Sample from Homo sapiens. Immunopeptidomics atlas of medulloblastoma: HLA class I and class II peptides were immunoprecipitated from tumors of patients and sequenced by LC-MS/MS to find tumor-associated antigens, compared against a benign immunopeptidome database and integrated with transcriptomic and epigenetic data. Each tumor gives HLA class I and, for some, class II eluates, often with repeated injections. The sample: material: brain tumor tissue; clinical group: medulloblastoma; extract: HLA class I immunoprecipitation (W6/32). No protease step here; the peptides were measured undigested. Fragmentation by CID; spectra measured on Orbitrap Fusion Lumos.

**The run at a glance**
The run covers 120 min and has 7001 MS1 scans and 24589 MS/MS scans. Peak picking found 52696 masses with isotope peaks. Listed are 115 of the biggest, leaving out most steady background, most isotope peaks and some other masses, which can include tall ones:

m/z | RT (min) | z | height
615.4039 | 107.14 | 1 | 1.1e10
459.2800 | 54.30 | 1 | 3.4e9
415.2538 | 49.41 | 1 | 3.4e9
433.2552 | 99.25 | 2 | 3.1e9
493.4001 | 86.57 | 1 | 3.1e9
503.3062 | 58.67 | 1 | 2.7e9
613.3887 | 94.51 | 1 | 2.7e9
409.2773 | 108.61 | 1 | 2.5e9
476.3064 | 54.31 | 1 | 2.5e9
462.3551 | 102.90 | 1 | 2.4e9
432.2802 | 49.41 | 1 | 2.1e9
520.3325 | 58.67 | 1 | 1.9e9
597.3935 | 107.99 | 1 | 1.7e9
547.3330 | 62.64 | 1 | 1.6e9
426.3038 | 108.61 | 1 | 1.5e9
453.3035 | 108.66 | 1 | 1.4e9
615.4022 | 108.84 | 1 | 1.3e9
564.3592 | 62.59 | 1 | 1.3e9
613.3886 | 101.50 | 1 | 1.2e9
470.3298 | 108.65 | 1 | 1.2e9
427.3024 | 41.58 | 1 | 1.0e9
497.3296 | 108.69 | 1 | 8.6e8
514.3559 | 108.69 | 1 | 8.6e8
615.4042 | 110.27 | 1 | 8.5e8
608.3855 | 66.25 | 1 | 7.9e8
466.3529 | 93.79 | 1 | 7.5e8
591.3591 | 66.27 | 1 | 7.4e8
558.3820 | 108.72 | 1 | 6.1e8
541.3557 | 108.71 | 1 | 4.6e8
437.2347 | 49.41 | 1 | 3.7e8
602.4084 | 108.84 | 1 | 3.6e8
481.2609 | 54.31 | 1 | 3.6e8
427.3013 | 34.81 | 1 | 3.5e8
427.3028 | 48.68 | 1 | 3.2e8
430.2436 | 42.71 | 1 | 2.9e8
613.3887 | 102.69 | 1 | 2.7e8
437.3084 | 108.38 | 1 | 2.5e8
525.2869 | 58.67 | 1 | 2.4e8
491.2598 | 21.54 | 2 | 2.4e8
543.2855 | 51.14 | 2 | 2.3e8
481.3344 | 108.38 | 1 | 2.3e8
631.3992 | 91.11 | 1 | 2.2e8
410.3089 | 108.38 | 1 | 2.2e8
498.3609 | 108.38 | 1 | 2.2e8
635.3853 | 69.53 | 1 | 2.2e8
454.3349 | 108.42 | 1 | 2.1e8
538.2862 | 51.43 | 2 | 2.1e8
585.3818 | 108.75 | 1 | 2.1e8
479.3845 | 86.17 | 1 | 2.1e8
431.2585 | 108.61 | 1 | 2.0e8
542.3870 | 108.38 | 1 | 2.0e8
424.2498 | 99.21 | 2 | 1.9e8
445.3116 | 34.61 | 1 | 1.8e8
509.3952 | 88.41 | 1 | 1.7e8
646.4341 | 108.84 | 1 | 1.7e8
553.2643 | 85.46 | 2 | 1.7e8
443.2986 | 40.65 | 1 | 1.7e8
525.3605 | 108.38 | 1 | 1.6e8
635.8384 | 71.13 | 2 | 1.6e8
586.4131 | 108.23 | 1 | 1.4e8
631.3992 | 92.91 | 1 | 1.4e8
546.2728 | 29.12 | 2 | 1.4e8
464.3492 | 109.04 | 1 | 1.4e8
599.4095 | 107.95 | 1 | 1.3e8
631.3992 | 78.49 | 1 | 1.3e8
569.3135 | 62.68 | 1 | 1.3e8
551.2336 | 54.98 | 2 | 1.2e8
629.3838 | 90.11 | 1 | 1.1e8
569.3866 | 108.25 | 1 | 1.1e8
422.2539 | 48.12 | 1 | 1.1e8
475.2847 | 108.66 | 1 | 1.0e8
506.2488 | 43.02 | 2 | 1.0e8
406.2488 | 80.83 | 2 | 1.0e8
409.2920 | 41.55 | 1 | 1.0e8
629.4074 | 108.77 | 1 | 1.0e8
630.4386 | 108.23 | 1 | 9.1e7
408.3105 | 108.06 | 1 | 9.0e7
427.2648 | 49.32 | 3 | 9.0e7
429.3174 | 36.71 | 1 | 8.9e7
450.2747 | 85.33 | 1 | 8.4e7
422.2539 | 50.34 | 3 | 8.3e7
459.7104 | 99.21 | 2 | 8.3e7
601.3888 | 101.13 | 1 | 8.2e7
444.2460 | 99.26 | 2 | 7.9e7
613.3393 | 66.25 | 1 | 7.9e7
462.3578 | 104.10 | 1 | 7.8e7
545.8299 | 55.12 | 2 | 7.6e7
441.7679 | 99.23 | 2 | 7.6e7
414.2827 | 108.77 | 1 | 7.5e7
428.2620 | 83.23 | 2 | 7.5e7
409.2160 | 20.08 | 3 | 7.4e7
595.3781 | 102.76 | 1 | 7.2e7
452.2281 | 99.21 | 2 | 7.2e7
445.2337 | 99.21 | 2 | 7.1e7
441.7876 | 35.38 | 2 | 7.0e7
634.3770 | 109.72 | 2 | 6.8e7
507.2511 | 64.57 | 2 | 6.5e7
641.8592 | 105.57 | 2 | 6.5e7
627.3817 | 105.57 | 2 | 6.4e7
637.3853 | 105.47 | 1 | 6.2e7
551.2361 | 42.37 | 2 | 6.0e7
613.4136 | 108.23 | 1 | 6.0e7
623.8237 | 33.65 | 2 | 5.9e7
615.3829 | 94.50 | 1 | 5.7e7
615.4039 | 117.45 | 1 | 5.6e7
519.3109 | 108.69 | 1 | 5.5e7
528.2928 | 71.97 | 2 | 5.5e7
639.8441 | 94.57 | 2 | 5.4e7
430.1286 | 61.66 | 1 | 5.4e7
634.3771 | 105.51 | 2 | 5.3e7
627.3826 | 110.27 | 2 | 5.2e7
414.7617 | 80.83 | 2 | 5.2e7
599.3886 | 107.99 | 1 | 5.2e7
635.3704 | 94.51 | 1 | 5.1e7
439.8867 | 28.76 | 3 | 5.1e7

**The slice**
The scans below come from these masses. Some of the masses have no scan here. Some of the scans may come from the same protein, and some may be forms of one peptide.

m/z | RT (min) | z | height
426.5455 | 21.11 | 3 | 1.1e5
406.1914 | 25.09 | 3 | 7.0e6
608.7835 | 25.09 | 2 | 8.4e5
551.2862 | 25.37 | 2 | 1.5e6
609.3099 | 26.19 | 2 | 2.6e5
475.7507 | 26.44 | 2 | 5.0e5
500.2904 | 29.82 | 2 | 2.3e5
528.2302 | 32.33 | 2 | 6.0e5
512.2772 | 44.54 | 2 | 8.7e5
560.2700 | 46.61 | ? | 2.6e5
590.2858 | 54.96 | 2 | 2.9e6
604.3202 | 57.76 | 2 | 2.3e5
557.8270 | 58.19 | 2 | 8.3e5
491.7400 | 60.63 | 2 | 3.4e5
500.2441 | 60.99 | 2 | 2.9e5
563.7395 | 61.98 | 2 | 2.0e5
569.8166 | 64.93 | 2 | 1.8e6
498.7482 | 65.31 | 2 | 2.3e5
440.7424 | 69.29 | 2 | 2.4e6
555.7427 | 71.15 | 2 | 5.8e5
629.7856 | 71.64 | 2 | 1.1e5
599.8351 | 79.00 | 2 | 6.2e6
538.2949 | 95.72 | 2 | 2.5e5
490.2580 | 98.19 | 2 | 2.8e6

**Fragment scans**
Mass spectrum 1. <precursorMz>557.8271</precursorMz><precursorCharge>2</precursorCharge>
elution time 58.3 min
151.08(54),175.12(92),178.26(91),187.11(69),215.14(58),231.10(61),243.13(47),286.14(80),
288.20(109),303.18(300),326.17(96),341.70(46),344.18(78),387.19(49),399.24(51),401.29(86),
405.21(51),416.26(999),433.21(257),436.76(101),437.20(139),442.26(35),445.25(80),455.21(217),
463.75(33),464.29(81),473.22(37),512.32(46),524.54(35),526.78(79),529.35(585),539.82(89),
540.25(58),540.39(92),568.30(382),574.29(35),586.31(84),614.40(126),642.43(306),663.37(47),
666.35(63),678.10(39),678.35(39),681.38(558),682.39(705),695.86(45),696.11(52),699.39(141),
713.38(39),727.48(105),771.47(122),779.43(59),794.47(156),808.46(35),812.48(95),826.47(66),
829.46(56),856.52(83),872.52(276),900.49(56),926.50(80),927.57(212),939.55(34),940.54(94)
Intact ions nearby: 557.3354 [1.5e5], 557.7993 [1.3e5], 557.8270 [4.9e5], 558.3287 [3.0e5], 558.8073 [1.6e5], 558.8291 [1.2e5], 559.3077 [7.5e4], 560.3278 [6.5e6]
Rank 1: EITELILQR
Match probability: 99%
Lower-ranked matches: nothing close
Source protein: Transmembrane protein with metallophosphoesterase domain (TMPPE, Q6ZT21)
Marked peaks:
  175.12 y1
  215.14 a2
  231.10 internal TE
  243.13 b2
  303.18 y2
  326.17 b3-H2O
  344.18 b3
  399.24 y3-NH3
  416.26 y3
  436.76 y7^2+
  455.21 b4-H2O
  473.22 b4
  512.32 y4-NH3
  529.35 y4
  568.30 b5-H2O
  586.31 b5
  642.43 y5
  681.38 b6-H2O
  699.39 b6
  771.47 y6
  794.47 b7-H2O
  812.48 b7
  872.52 y7
  940.54 b8
Probably mixed in: SVAEINVLIR, 2+, precursor 557.33. Ions: b2 187.11, y2 288.20, b4 387.19, y3 401.29, y5 614.40, b7 713.38, y6 727.48, b8 826.47, y7 856.52, b9 939.55

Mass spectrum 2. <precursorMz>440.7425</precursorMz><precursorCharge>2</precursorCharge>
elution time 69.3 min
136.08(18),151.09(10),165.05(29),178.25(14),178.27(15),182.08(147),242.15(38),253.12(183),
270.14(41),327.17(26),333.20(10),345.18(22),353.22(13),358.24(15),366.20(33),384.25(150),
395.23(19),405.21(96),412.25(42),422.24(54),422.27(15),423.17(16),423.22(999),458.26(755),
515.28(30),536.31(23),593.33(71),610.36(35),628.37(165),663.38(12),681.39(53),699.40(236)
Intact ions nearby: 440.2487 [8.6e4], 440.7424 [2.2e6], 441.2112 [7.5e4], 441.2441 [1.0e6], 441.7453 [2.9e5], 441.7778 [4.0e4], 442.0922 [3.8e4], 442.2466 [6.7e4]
Rank 1: SSLGLGLAY
Match probability: 99%
Lower-ranked matches: nothing close
Source protein: Alpha-internexin (INA, Q16352)
Marked peaks:
  136.08 imm Y
  182.08 y1
  242.15 internal GLA
  253.12 y2
  270.14 b3-H2O
  327.17 b4-H2O
  345.18 b4
  366.20 y3
  405.21 y4-H2O
  423.22 y4
  458.26 b5
  515.28 b6
  536.31 y5
  593.33 y6
  610.36 b7-H2O
  628.37 b7
  681.39 b8-H2O
  699.40 b8

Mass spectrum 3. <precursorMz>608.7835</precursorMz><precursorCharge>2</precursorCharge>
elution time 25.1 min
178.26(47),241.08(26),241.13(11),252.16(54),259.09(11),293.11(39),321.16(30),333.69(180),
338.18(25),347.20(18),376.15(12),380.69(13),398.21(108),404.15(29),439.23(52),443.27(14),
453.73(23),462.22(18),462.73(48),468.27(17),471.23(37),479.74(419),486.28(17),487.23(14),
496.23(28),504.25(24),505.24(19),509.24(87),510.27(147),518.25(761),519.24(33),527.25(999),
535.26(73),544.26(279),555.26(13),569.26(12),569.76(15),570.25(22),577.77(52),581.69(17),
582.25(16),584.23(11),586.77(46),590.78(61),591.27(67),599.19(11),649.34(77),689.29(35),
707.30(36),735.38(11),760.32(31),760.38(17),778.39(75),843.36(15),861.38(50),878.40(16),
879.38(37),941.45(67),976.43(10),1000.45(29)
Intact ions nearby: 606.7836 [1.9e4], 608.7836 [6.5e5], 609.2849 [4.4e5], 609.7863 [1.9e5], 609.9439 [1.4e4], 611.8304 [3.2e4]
Rank 1: EEYERATRY
Match probability: 99%
Lower-ranked matches: nothing close
Source protein: Cytoplasmic FMR1-interacting protein 1 (CYFIP1, Q7L576) (or a close relative)
Marked peaks:
  241.08 b2-H2O
  259.09 b2
  293.11 internal EY
  321.16 y2-NH3
  333.69 y5^2+
  338.18 y2
  398.21 y6^2+
  404.15 b3-H2O
  439.23 y3
  471.23 y7-NH3^2+
  479.74 y7^2+
  509.24 b8-H2O^2+
  510.27 y4
  518.25 b8^2+
  535.26 y8-H2O^2+
  544.26 y8^2+
  649.34 y5-NH3
  689.29 b5-H2O
  707.30 b5
  760.32 b6-H2O
  778.39 y6-NH3
  861.38 b7-H2O
  879.38 b7
  941.45 y7-NH3

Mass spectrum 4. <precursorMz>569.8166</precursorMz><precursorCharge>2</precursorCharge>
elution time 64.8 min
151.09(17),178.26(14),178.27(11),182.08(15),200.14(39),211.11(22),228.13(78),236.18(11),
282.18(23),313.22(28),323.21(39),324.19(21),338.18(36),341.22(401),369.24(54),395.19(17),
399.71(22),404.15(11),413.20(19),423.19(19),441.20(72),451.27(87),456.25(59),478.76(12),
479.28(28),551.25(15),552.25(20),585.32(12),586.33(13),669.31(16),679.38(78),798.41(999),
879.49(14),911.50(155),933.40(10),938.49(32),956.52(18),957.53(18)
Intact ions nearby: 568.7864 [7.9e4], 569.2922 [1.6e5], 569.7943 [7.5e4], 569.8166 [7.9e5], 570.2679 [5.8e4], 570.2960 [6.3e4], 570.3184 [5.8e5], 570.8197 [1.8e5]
Rank 1: NLLPYSLRY
Match probability: 99%
Lower-ranked matches: nothing close
Source protein: Intermembrane lipid transfer protein VPS13C (VPS13C, Q709C8)
Marked peaks:
  182.08 y1
  200.14 a2
  211.11 b2-NH3
  228.13 b2
  313.22 a3
  323.21 b3-H2O
  324.19 b3-NH3
  338.18 y2
  341.22 b3
  399.71 y6^2+
  451.27 y3
  456.25 y7^2+
  479.28 b8^2+
  798.41 y6
  911.50 y7

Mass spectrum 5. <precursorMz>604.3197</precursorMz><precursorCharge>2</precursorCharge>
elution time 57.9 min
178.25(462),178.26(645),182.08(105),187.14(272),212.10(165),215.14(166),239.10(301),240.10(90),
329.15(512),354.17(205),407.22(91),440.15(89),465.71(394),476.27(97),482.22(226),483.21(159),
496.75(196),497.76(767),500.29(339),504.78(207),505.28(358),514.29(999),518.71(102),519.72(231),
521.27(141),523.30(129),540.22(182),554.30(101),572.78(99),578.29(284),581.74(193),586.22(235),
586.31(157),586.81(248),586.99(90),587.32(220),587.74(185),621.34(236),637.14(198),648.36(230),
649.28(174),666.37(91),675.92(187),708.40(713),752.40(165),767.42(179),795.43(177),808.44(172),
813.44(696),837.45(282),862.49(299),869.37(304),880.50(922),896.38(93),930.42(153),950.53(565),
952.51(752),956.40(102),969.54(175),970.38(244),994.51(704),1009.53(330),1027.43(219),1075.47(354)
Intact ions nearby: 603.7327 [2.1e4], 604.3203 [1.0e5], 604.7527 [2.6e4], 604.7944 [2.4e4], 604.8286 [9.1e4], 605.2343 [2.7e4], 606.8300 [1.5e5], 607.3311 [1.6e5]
Rank 1: QELELRSLGY
Match probability: 99%
Lower-ranked matches: nothing close
Source protein: Nuclear receptor corepressor 2 (NCOR2, Q9Y618)
Marked peaks:
  182.08 y1
  239.10 y2
  240.10 b2-H2O
  354.17 b3-NH3
  476.27 b8-H2O^2+
  482.22 b4-H2O
  483.21 b4-NH3
  504.78 b9-H2O^2+
  578.29 y5-NH3
  708.40 y6
  752.40 b6-NH3
  837.45 y7
  950.53 y8
  952.51 b8-NH3
  969.54 b8
  1009.53 b9-NH3

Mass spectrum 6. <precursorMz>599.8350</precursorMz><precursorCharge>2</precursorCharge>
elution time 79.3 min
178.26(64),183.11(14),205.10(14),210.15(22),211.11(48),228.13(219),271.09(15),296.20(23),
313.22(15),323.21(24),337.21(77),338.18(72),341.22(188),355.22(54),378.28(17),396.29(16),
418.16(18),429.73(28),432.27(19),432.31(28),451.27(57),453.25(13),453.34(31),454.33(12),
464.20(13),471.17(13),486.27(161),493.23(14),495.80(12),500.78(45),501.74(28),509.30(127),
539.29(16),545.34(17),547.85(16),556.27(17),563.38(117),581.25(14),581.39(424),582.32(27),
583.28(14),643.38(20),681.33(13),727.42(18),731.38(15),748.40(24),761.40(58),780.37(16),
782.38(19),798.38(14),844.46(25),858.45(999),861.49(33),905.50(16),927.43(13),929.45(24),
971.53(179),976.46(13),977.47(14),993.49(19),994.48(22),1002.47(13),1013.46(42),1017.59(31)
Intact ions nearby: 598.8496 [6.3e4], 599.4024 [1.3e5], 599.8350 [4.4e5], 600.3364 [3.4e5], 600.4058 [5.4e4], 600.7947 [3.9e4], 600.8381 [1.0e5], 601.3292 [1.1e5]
Rank 1: LNLPYFLRY
Match probability: 99%
Lower-ranked matches: nothing close
Source protein: E3 ubiquitin-protein ligase UBR4 (UBR4, Q5T4S7)
Marked peaks:
  211.11 b2-NH3
  228.13 b2
  313.22 a3
  323.21 b3-H2O
  338.18 y2
  341.22 b3
  429.73 y6^2+
  451.27 y3
  486.27 y7^2+
  500.78 b8-NH3^2+
  509.30 b8^2+
  731.38 b6-NH3
  748.40 b6
  761.40 y5
  844.46 b7-NH3
  858.45 y6
  861.49 b7
  971.53 y7
  1017.59 b8

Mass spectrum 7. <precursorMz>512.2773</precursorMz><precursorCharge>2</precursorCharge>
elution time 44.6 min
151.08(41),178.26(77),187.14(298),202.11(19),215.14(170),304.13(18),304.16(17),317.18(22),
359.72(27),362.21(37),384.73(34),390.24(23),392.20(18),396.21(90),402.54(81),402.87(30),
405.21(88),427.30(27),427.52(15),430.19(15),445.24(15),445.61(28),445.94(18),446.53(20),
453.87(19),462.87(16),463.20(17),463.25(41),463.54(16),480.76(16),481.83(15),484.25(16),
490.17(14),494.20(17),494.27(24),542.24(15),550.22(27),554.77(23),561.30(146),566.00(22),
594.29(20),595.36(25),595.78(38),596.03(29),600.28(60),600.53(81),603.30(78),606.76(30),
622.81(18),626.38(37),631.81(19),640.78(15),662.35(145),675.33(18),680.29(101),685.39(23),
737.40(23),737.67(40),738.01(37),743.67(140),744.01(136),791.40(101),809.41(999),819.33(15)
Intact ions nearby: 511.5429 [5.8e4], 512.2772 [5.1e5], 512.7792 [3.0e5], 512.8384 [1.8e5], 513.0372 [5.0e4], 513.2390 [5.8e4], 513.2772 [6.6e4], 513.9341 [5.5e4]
Rank 1: TIFTGSIER
Match probability: 99%
Lower-ranked matches: nothing close
Source protein: Ubiquitin conjugation factor E4 A (UBE4A, Q14139)
Marked peaks:
  187.14 a2
  215.14 b2
  304.16 y2
  362.21 b3
  396.21 y7-H2O^2+
  405.21 y7^2+
  445.24 b4-H2O
  463.25 b4
  561.30 y5
  662.35 y6
  791.40 y7-H2O
  809.41 y7

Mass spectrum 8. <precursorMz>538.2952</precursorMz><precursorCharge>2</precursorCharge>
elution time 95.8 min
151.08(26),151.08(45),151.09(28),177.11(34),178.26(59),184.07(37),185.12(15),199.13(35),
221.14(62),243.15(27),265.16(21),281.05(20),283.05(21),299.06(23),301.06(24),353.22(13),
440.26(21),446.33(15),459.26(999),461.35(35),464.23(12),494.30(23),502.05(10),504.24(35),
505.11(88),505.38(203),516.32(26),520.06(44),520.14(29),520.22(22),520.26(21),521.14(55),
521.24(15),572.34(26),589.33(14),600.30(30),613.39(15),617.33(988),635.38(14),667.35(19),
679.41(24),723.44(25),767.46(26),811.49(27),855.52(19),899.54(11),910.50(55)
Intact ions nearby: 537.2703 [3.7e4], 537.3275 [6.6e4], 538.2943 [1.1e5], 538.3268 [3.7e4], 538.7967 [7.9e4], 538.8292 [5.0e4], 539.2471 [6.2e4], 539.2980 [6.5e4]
Rank 1: NEFLLPPVF
Match probability: 90%
Lower-ranked matches: nothing close
Source protein: Zinc finger MYM-type protein 2 (ZMYM2, Q9UBW7)
Marked peaks:
  459.26 y4
  504.24 b4
  572.34 y5
  589.33 a5
  600.30 b5-NH3
  617.33 b5
  910.50 b8

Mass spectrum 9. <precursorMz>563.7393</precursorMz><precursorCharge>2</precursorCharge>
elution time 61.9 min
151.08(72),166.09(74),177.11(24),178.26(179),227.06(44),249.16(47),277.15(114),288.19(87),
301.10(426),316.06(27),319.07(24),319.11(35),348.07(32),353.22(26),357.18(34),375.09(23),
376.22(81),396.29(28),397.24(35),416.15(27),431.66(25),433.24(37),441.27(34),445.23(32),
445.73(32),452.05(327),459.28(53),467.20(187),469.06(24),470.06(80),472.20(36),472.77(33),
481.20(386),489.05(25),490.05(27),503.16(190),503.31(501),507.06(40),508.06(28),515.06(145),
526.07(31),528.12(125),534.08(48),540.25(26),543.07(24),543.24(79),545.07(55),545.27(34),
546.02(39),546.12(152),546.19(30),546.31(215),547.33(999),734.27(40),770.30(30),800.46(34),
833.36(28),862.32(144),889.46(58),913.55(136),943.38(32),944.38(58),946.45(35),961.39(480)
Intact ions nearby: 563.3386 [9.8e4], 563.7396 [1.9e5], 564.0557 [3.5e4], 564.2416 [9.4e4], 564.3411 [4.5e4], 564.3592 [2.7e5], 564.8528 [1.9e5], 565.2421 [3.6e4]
Rank 1: NEIDDM[Oxidation]QVF
Match probability: 90%
Lower-ranked matches: nothing close
Source protein: Disheveled-associated activator of morphogenesis 2 (DAAM2, Q86T65)
Marked peaks:
  166.09 y1
  357.18 b3
  472.20 b4
  540.25 y4
  734.27 b6
  770.30 y6
  862.32 b7
  943.38 b8-H2O
  944.38 b8-NH3
  961.39 b8

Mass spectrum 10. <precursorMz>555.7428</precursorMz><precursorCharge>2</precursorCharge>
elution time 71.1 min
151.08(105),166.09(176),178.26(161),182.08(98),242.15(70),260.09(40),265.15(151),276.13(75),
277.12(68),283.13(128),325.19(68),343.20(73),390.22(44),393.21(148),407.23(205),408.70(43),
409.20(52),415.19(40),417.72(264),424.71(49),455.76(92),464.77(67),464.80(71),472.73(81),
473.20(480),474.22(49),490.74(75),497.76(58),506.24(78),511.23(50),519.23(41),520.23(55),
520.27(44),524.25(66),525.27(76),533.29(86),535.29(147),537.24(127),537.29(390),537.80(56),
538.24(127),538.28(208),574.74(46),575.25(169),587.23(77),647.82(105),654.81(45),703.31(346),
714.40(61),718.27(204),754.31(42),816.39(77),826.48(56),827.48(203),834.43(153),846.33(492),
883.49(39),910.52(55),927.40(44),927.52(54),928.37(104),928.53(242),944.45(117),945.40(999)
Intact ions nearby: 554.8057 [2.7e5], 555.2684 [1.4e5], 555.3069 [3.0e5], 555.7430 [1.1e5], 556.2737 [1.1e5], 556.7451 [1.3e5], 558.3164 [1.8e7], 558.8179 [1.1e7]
Against scan 9, the neutral mass is about 15.99 Da lighter. The peaks in common include scan 9's y1. Shifted by that mass: that scan's b6 to 718.27, b7 to 846.33, b8 to 945.40, y4 to 524.25, y6 to 754.31.
Rank 1: NEIDDMQVF
Match probability: 99%
Lower-ranked matches: nothing close
Source protein: Disheveled-associated activator of morphogenesis 2 (DAAM2, Q86T65)
Marked peaks:
  166.09 y1
  265.15 y2
  393.21 y3
  524.25 y4
  587.23 b5
  718.27 b6
  754.31 y6
  846.33 b7
  927.40 b8-H2O
  928.37 b8-NH3
  945.40 b8
Probably mixed in: AENM[Oxidation]IQLQF, 2+, precursor 555.27. Ions: y3 407.23, y4 535.29, b5 575.25, b6 703.31, b7 816.39, b8 944.45

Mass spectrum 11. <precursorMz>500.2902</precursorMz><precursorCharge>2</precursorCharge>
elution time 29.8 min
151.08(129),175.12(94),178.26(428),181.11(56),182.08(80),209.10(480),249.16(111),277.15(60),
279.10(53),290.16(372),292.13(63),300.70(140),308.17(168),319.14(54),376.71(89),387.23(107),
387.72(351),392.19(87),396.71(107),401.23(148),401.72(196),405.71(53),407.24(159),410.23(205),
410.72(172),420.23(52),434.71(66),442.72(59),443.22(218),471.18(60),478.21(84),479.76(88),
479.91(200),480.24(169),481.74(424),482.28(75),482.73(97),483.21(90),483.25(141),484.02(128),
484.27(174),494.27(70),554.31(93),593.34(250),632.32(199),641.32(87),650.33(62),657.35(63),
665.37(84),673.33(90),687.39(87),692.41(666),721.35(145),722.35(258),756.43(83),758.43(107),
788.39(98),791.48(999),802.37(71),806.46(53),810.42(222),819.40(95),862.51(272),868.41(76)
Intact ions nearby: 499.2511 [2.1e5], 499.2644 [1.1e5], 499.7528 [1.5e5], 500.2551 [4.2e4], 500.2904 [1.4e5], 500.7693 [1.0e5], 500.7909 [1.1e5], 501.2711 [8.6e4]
Rank 1: HAVVVGVYR
Match probability: 99%
Lower-ranked matches: nothing close
Source protein: rRNA 2'-O-methyltransferase fibrillarin (FBL, P22087) (or a close relative)
Marked peaks:
  175.12 y1
  181.11 a2
  209.10 b2
  290.16 b3-H2O
  308.17 b3
  407.24 b4
  420.23 y3-NH3
  494.27 y4
  593.34 y5
  692.41 y6
  791.48 y7
  862.51 y8

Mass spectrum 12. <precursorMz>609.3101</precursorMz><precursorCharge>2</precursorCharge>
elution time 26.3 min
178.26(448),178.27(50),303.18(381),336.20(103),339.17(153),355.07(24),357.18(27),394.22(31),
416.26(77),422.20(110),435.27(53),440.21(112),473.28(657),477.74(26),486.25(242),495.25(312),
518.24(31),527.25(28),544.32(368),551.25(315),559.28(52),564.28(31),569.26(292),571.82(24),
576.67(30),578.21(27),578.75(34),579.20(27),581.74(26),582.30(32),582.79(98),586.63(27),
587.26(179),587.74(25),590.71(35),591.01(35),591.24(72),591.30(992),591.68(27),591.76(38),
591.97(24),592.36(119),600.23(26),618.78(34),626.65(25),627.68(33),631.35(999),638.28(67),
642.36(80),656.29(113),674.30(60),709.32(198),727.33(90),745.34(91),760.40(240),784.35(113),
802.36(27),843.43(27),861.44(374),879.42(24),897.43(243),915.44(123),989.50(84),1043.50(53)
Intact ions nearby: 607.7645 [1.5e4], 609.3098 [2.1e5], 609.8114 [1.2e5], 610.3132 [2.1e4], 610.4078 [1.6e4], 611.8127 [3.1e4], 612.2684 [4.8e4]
Rank 1: EVQTESAGIQR
Match probability: 99%
Lower-ranked matches: nothing close
Source protein: Pleckstrin homology domain-containing family A member 5 (PLEKHA5, Q9HAU0)
Marked peaks:
  303.18 y2
  339.17 b3-H2O
  357.18 b3
  416.26 y3
  440.21 b4-H2O
  473.28 y4
  486.25 y9-H2O^2+
  495.25 y9^2+
  544.32 y5
  569.26 b5-H2O
  587.26 b5
  631.35 y6
  656.29 b6-H2O
  674.30 b6
  727.33 b7-H2O
  745.34 b7
  760.40 y7
  784.35 b8-H2O
  802.36 b8
  843.43 y8-H2O
  861.44 y8
  897.43 b9-H2O
  915.44 b9
  989.50 y9
  1043.50 b10

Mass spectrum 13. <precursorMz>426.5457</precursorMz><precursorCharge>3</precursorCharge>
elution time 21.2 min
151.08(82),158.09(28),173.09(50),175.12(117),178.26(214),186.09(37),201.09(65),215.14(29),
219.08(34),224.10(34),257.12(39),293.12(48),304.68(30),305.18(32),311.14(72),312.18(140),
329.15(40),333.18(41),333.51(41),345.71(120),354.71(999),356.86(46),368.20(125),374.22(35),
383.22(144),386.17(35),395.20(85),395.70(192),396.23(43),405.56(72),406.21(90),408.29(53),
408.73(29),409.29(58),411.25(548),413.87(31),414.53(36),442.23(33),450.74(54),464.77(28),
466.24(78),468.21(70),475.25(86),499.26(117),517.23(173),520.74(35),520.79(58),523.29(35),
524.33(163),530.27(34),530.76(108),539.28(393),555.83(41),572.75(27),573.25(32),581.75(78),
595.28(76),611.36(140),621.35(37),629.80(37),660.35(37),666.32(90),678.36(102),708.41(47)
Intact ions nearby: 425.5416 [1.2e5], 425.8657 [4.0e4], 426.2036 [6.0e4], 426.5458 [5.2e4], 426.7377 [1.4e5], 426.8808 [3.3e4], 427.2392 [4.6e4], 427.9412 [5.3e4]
Rank 1: AEQVDNKGRNF
Match probability: 90%
Lower-ranked matches: nothing close
Source protein: Rabankyrin-5 (ANKFY1, Q9P2R3)
Marked peaks:
  173.09 a2
  201.09 b2
  311.14 b3-H2O
  329.15 b3
  368.20 y6^2+
  466.24 y8-H2O^2+
  475.25 y8^2+
  530.27 y9-H2O^2+
  530.76 y9-NH3^2+
  539.28 y9^2+
  595.28 y10-NH3^2+
  621.35 y5
Probably mixed in: SGPSIVHR, 2+, precursor 426.74. Ions: y1 175.12, y2 312.18, y3 411.25, b5 442.23, y4 524.33, y5 611.36, b7 678.36, y6 708.41

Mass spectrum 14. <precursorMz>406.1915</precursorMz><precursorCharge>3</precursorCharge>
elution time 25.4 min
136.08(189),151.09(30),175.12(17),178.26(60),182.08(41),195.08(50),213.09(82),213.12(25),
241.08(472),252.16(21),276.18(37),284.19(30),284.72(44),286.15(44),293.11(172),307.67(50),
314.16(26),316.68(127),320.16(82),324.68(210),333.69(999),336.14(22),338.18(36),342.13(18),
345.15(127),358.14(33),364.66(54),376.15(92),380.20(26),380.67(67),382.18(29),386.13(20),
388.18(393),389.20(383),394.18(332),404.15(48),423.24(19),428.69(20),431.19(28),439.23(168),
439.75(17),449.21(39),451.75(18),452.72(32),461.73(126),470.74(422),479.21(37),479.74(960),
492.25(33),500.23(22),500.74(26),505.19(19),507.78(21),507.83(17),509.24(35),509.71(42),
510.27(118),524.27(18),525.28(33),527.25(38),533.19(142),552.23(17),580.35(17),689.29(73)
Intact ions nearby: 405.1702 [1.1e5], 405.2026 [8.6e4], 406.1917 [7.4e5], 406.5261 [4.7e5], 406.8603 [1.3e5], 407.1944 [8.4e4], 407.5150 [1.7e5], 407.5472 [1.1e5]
The same neutral mass as scan 3, at another charge and at about the same time. Recurring here: scan 3's y2, y3, y4, y5^2+ and y7^2+.
Rank 1: EEYERATRY
Match probability: 99%
Lower-ranked matches: nothing close
Source protein: Cytoplasmic FMR1-interacting protein 1 (CYFIP1, Q7L576) (or a close relative)
Marked peaks:
  136.08 imm Y
  182.08 y1
  241.08 b2-H2O
  286.15 internal ER
  293.11 internal EY
  320.16 y7^3+
  324.68 y5-H2O^2+
  333.69 y5^2+
  338.18 y2
  345.15 b5-H2O^2+
  380.67 b6-H2O^2+
  389.20 y6-H2O^2+
  404.15 b3-H2O
  431.19 b7-H2O^2+
  439.23 y3
  449.21 internal YER
  470.74 y7-H2O^2+
  479.74 y7^2+
  492.25 y4-H2O
  509.24 b8-H2O^2+
  510.27 y4
  533.19 b4-H2O
  689.29 b5-H2O

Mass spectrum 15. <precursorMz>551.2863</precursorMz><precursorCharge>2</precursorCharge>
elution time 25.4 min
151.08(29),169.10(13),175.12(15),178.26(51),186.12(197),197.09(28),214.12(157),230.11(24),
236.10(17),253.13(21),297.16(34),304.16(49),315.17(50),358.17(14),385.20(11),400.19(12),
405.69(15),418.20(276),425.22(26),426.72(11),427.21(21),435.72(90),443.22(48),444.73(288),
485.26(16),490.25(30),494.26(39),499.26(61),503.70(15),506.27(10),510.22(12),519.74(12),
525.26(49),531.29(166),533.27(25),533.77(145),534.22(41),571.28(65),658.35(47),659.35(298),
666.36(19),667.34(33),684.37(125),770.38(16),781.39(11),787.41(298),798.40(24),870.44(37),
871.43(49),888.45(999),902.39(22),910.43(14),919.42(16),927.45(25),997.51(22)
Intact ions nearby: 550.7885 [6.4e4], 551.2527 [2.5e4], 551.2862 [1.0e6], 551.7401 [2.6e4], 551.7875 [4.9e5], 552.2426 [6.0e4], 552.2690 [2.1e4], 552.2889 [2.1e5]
Rank 1: NVTQQINER
Match probability: 99%
Lower-ranked matches: nothing close
Source protein: Rho guanine nucleotide exchange factor 9 (ARHGEF9, O43307)
Marked peaks:
  175.12 y1
  186.12 a2
  197.09 b2-NH3
  214.12 b2
  230.11 internal TQ
  297.16 b3-H2O
  304.16 y2
  315.17 b3
  358.17 internal TQQ
  385.20 y6-H2O^2+
  400.19 y3-H2O
  418.20 y3
  425.22 b4-H2O
  435.72 y7-H2O^2+
  443.22 b4
  444.73 y7^2+
  485.26 y8-H2O^2+
  494.26 y8^2+
  531.29 y4
  571.28 b5
  659.35 y5
  666.36 b6-H2O
  667.34 b6-NH3
  684.37 b6
  770.38 y6-NH3
  781.39 b7-NH3
  787.41 y6
  798.40 b7
  870.44 y7-H2O
  871.43 y7-NH3
  888.45 y7
  910.43 b8-NH3
  927.45 b8

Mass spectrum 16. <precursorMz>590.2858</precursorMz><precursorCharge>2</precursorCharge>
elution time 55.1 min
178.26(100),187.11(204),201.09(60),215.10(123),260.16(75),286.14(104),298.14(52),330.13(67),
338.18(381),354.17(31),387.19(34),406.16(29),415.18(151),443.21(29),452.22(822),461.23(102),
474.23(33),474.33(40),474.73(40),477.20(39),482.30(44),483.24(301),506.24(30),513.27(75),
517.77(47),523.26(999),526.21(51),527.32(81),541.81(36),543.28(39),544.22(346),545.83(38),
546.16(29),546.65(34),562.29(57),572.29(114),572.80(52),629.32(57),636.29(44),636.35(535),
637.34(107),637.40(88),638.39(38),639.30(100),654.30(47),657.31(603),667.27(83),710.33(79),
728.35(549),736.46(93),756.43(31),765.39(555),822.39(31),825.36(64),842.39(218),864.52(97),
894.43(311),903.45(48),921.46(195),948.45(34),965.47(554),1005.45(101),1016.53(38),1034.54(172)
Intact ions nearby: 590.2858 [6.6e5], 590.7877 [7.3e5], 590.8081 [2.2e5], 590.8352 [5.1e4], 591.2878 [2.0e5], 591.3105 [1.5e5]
Rank 1: DVAEEIANYR
Match probability: 99%
Lower-ranked matches: nothing close
Source protein: Spectrin beta chain, non-erythrocytic 1 (SPTBN1, Q01082)
Marked peaks:
  187.11 a2
  201.09 internal AE
  215.10 b2
  286.14 b3
  330.13 internal AEE
  338.18 y2
  387.19 a4
  415.18 b4
  443.21 internal AEEI
  452.22 y3
  474.23 y8-H2O^2+
  474.73 y8-H2O^2+ isotope
  483.24 y8^2+
  506.24 y4-NH3
  523.26 y4
  526.21 b5-H2O
  544.22 b5
  629.32 a6
  636.35 y5
  639.30 b6-H2O
  657.31 b6
  710.33 b7-H2O
  728.35 b7
  765.39 y6
  825.36 b8-NH3
  842.39 b8
  894.43 y7
  948.45 y8-NH3
  965.47 y8
  1005.45 b9

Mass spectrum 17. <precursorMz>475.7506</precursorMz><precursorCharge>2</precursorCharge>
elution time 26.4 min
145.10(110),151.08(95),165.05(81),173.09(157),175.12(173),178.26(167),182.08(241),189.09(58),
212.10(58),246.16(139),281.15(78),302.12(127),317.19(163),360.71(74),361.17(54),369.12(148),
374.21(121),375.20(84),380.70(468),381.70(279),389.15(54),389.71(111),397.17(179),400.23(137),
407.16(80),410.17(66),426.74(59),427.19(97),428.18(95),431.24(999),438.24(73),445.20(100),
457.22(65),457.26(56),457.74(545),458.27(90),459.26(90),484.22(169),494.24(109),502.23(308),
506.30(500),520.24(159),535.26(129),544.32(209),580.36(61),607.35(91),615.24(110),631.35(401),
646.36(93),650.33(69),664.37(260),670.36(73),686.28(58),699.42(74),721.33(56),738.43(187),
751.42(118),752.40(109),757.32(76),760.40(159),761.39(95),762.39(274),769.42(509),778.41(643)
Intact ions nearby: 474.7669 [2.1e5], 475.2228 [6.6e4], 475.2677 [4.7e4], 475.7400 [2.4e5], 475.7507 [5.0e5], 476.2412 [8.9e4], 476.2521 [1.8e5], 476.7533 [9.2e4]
Rank 1: TANGTPKVY
Match probability: 99%
Lower-ranked matches: nothing close
Source protein: Pro-interleukin-16 (IL16, Q14005)
Marked peaks:
  145.10 a2
  173.09 b2
  182.08 y1
  281.15 y2
  380.70 y7-H2O^2+
  389.71 y7^2+
  427.19 b5-H2O
  428.18 b5-NH3
  445.20 b5
  506.30 y4
  607.35 y5
  646.36 y6-H2O
  664.37 y6
  670.36 b7
  751.42 b8-H2O
  752.40 b8-NH3
  760.40 y7-H2O
  761.39 y7-NH3
  769.42 b8
  778.41 y7
Probably mixed in: STMSIGQAR, 2+, precursor 475.74. Ions: y1 175.12, b2 189.09, y2 246.16, y3 374.21, b4 407.16, y4 431.24, b5 520.24, y5 544.32, y6 631.35, y7 762.39

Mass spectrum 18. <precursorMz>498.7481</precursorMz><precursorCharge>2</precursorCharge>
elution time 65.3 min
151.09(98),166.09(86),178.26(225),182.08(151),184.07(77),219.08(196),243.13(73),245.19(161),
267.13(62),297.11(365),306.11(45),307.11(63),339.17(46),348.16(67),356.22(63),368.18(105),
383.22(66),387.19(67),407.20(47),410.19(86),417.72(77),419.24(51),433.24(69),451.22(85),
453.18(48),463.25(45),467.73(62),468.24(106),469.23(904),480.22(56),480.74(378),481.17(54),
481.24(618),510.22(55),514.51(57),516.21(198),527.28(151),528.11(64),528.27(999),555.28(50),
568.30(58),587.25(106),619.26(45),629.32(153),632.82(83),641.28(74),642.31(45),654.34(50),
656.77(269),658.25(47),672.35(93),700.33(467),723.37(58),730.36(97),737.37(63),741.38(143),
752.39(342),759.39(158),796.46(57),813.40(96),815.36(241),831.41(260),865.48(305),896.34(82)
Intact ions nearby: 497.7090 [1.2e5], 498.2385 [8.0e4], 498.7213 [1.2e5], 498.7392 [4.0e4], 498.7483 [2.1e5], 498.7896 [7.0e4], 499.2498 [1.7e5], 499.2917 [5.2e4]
Rank 1: LEIGDTTTF
Match probability: 99%
Lower-ranked matches: nothing close
Source protein: Ubiquitin-like modifier-activating enzyme 7 (UBA7, P41226)
Marked peaks:
  166.09 y1
  243.13 b2
  267.13 y2
  356.22 b3
  368.18 y3
  387.19 internal IGDT
  451.22 y4-H2O
  469.23 y4
  528.27 b5
  629.32 b6
  641.28 y6
  730.36 b7
  813.40 b8-H2O
  831.41 b8

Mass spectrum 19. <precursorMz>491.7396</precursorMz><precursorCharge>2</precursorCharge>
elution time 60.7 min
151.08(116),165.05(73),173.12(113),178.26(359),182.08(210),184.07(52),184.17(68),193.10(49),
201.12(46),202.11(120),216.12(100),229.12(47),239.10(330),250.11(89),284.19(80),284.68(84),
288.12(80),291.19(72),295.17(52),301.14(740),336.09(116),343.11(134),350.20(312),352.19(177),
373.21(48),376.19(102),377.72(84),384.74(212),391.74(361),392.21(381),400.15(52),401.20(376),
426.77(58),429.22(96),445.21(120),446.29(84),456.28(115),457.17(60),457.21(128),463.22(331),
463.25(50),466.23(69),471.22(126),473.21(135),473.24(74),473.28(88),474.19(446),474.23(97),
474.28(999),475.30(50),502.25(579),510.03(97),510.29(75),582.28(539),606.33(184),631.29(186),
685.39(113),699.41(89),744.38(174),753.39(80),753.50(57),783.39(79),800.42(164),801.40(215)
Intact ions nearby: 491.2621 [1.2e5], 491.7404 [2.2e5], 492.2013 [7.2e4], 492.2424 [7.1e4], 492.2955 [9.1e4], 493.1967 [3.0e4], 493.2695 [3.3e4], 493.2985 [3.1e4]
Rank 1: SEALTELGY
Match probability: 99%
Lower-ranked matches: nothing close
Source protein: Serine hydroxymethyltransferase, cytosolic (SHMT1, P34896)
Marked peaks:
  182.08 y1
  239.10 y2
  288.12 b3
  352.19 y3
  373.21 a4
  401.20 b4
  463.22 y4-H2O
  502.25 b5
  582.28 y5
  631.29 b6
  744.38 b7
  783.39 b8-H2O
  801.40 b8

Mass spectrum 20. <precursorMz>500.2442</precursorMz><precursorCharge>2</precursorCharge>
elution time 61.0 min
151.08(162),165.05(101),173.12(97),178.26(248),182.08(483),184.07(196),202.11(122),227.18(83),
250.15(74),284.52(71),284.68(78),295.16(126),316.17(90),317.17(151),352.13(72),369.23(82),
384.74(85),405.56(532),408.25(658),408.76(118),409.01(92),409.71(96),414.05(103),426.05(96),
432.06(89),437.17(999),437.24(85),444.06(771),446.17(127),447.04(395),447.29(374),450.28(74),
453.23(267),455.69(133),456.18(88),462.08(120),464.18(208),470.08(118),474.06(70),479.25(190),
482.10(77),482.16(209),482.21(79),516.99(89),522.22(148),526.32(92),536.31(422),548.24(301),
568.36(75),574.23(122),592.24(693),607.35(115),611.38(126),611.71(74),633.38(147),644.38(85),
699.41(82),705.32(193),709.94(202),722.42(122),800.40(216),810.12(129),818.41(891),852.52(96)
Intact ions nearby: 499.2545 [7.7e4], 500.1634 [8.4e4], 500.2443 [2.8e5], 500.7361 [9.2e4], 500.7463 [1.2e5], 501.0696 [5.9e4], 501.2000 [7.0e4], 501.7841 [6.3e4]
Rank 1: SSMSAQLLY
Match probability: 99%
Lower-ranked matches: nothing close
Source protein: Rabankyrin-5 (ANKFY1, Q9P2R3)
Marked peaks:
  182.08 y1
  295.16 y2
  408.25 y3
  446.17 b5-H2O
  464.18 b5
  536.31 y4
  574.23 b6-H2O
  592.24 b6
  607.35 y5
  705.32 b7
  800.40 b8-H2O
  818.41 b8

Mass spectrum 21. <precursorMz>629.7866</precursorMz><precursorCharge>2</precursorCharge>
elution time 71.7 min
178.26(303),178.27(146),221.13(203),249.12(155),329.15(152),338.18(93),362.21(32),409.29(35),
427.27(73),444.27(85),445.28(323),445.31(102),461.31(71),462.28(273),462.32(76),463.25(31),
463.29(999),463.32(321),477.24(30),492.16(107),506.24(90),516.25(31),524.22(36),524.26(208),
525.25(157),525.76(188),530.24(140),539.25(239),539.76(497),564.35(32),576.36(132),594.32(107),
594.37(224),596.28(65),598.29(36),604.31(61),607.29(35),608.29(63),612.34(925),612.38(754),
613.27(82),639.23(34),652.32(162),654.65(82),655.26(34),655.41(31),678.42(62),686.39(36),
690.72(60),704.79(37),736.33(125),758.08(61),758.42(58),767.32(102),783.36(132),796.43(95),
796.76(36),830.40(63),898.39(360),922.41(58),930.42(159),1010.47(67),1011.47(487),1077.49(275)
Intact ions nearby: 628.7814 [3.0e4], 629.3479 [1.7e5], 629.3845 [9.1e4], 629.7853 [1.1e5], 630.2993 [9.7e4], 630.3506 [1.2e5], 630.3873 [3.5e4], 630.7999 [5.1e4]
Rank 1: M[Oxidation]TFQMKFFY
Match probability: 90%
Lower-ranked matches: nothing close
Source protein: Translocating chain-associated membrane protein 1-like 1 (TRAM1L1, Q8N609) (or a close relative)
Marked peaks:
  329.15 y2
  524.22 b4
  530.24 b8-H2O^2+
  539.25 b8^2+
  604.31 y4
  655.26 b5
  783.36 b6
  930.42 b7
  1010.47 y7
  1077.49 b8
Probably mixed in: TFIDMQWRY, 2+, precursor 630.30. Ions: b2 249.12, y2 338.18, b3 362.21, b4 477.24, y3 524.26, y4 652.32, b6 736.33, y6 898.39, b7 922.41, y7 1011.47

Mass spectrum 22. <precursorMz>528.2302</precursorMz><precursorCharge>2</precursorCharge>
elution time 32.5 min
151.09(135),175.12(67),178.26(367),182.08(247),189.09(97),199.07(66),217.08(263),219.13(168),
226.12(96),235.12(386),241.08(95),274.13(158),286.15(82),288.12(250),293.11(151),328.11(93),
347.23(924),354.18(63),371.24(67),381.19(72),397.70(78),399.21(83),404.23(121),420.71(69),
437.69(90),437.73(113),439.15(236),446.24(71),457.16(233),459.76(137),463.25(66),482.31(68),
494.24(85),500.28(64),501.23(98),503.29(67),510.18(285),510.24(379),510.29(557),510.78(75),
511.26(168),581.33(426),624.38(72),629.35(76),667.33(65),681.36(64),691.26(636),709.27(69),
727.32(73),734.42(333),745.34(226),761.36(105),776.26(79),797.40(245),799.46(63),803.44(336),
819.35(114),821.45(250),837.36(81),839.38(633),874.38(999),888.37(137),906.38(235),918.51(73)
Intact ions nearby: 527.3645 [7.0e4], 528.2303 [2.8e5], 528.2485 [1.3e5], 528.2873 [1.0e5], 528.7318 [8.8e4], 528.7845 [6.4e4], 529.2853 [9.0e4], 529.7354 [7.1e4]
Rank 1: SEGDDKIEY
Match probability: 99%
Lower-ranked matches: nothing close
Source protein: rRNA 2'-O-methyltransferase fibrillarin (FBL, P22087)
Marked peaks:
  182.08 y1
  189.09 a2
  199.07 b2-H2O
  217.08 b2
  293.11 y2-H2O
  437.69 b8^2+
  667.33 y5
  727.32 b7-H2O
  745.34 b7
  839.38 y7
  874.38 b8
Probably mixed in: EESEAYKSL, 2+, precursor 528.25. Ions: y2 219.13, y3 347.23, y4 510.29, y5 581.33, b6 709.27, y7 797.40, b7 837.36

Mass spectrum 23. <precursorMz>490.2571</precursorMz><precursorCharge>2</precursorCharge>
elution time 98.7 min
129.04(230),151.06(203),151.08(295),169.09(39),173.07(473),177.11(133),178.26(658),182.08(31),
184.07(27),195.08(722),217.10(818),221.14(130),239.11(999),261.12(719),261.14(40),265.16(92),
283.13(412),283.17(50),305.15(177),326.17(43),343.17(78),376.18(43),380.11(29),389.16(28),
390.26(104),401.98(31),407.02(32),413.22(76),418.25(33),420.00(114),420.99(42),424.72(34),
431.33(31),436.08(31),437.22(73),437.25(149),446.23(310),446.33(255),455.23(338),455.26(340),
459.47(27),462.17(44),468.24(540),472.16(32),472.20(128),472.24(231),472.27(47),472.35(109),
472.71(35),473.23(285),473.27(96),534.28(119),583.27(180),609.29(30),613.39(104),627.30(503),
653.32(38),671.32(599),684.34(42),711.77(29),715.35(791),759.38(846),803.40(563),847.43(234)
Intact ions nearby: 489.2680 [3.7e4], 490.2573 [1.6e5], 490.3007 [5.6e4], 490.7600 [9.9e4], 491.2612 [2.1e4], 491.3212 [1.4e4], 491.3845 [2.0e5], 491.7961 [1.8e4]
Rank 1: unidentified

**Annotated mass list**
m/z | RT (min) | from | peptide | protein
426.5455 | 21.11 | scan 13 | AEQVDNKGRNF | ANKFY1
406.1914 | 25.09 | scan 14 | EEYERATRY | CYFIP1 (or a close relative)
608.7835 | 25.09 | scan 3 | EEYERATRY | CYFIP1 (or a close relative)
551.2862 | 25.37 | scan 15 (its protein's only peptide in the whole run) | NVTQQINER | ARHGEF9 (rests on one peptide)
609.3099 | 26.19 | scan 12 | EVQTESAGIQR | PLEKHA5
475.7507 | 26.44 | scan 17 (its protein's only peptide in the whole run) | TANGTPKVY | IL16 (rests on one peptide)
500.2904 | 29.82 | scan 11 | HAVVVGVYR | FBL (or a close relative)
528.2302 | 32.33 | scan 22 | SEGDDKIEY | FBL
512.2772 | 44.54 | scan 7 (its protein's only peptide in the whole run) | TIFTGSIER | UBE4A (rests on one peptide)
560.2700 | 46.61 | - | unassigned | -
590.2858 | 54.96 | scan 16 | DVAEEIANYR | SPTBN1
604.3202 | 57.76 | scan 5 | QELELRSLGY | NCOR2
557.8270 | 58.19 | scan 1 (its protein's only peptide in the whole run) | EITELILQR | TMPPE (rests on one peptide)
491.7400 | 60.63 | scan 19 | SEALTELGY | SHMT1
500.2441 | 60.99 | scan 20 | SSMSAQLLY | ANKFY1
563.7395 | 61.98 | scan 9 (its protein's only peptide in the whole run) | NEIDDM[Oxidation]QVF | DAAM2 (rests on one peptide)
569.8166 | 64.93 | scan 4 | NLLPYSLRY | VPS13C
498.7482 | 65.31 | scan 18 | LEIGDTTTF | UBA7
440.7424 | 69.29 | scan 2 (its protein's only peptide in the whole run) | SSLGLGLAY | INA (rests on one peptide)
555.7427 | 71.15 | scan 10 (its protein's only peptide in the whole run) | NEIDDMQVF | DAAM2 (rests on one peptide)
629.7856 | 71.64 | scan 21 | M[Oxidation]TFQMKFFY | TRAM1L1 (or a close relative)
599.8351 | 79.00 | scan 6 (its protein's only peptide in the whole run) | LNLPYFLRY | UBR4 (rests on one peptide)
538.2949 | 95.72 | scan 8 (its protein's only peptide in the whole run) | NEFLLPPVF | ZMYM2 (rests on one peptide)
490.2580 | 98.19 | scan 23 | unassigned | -

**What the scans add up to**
- Scans 11 and 22: 2 peptides of rRNA 2'-O-methyltransferase fibrillarin (FBL, P22087). These scans cover residues 126-134 and 306-314 of its 321 residues. 1 of the peptides could also come from a close relative.
- Scans 13 and 20: 2 peptides of Rabankyrin-5 (ANKFY1, Q9P2R3). These scans cover residues 203-211 and 864-874 of its 1169 residues.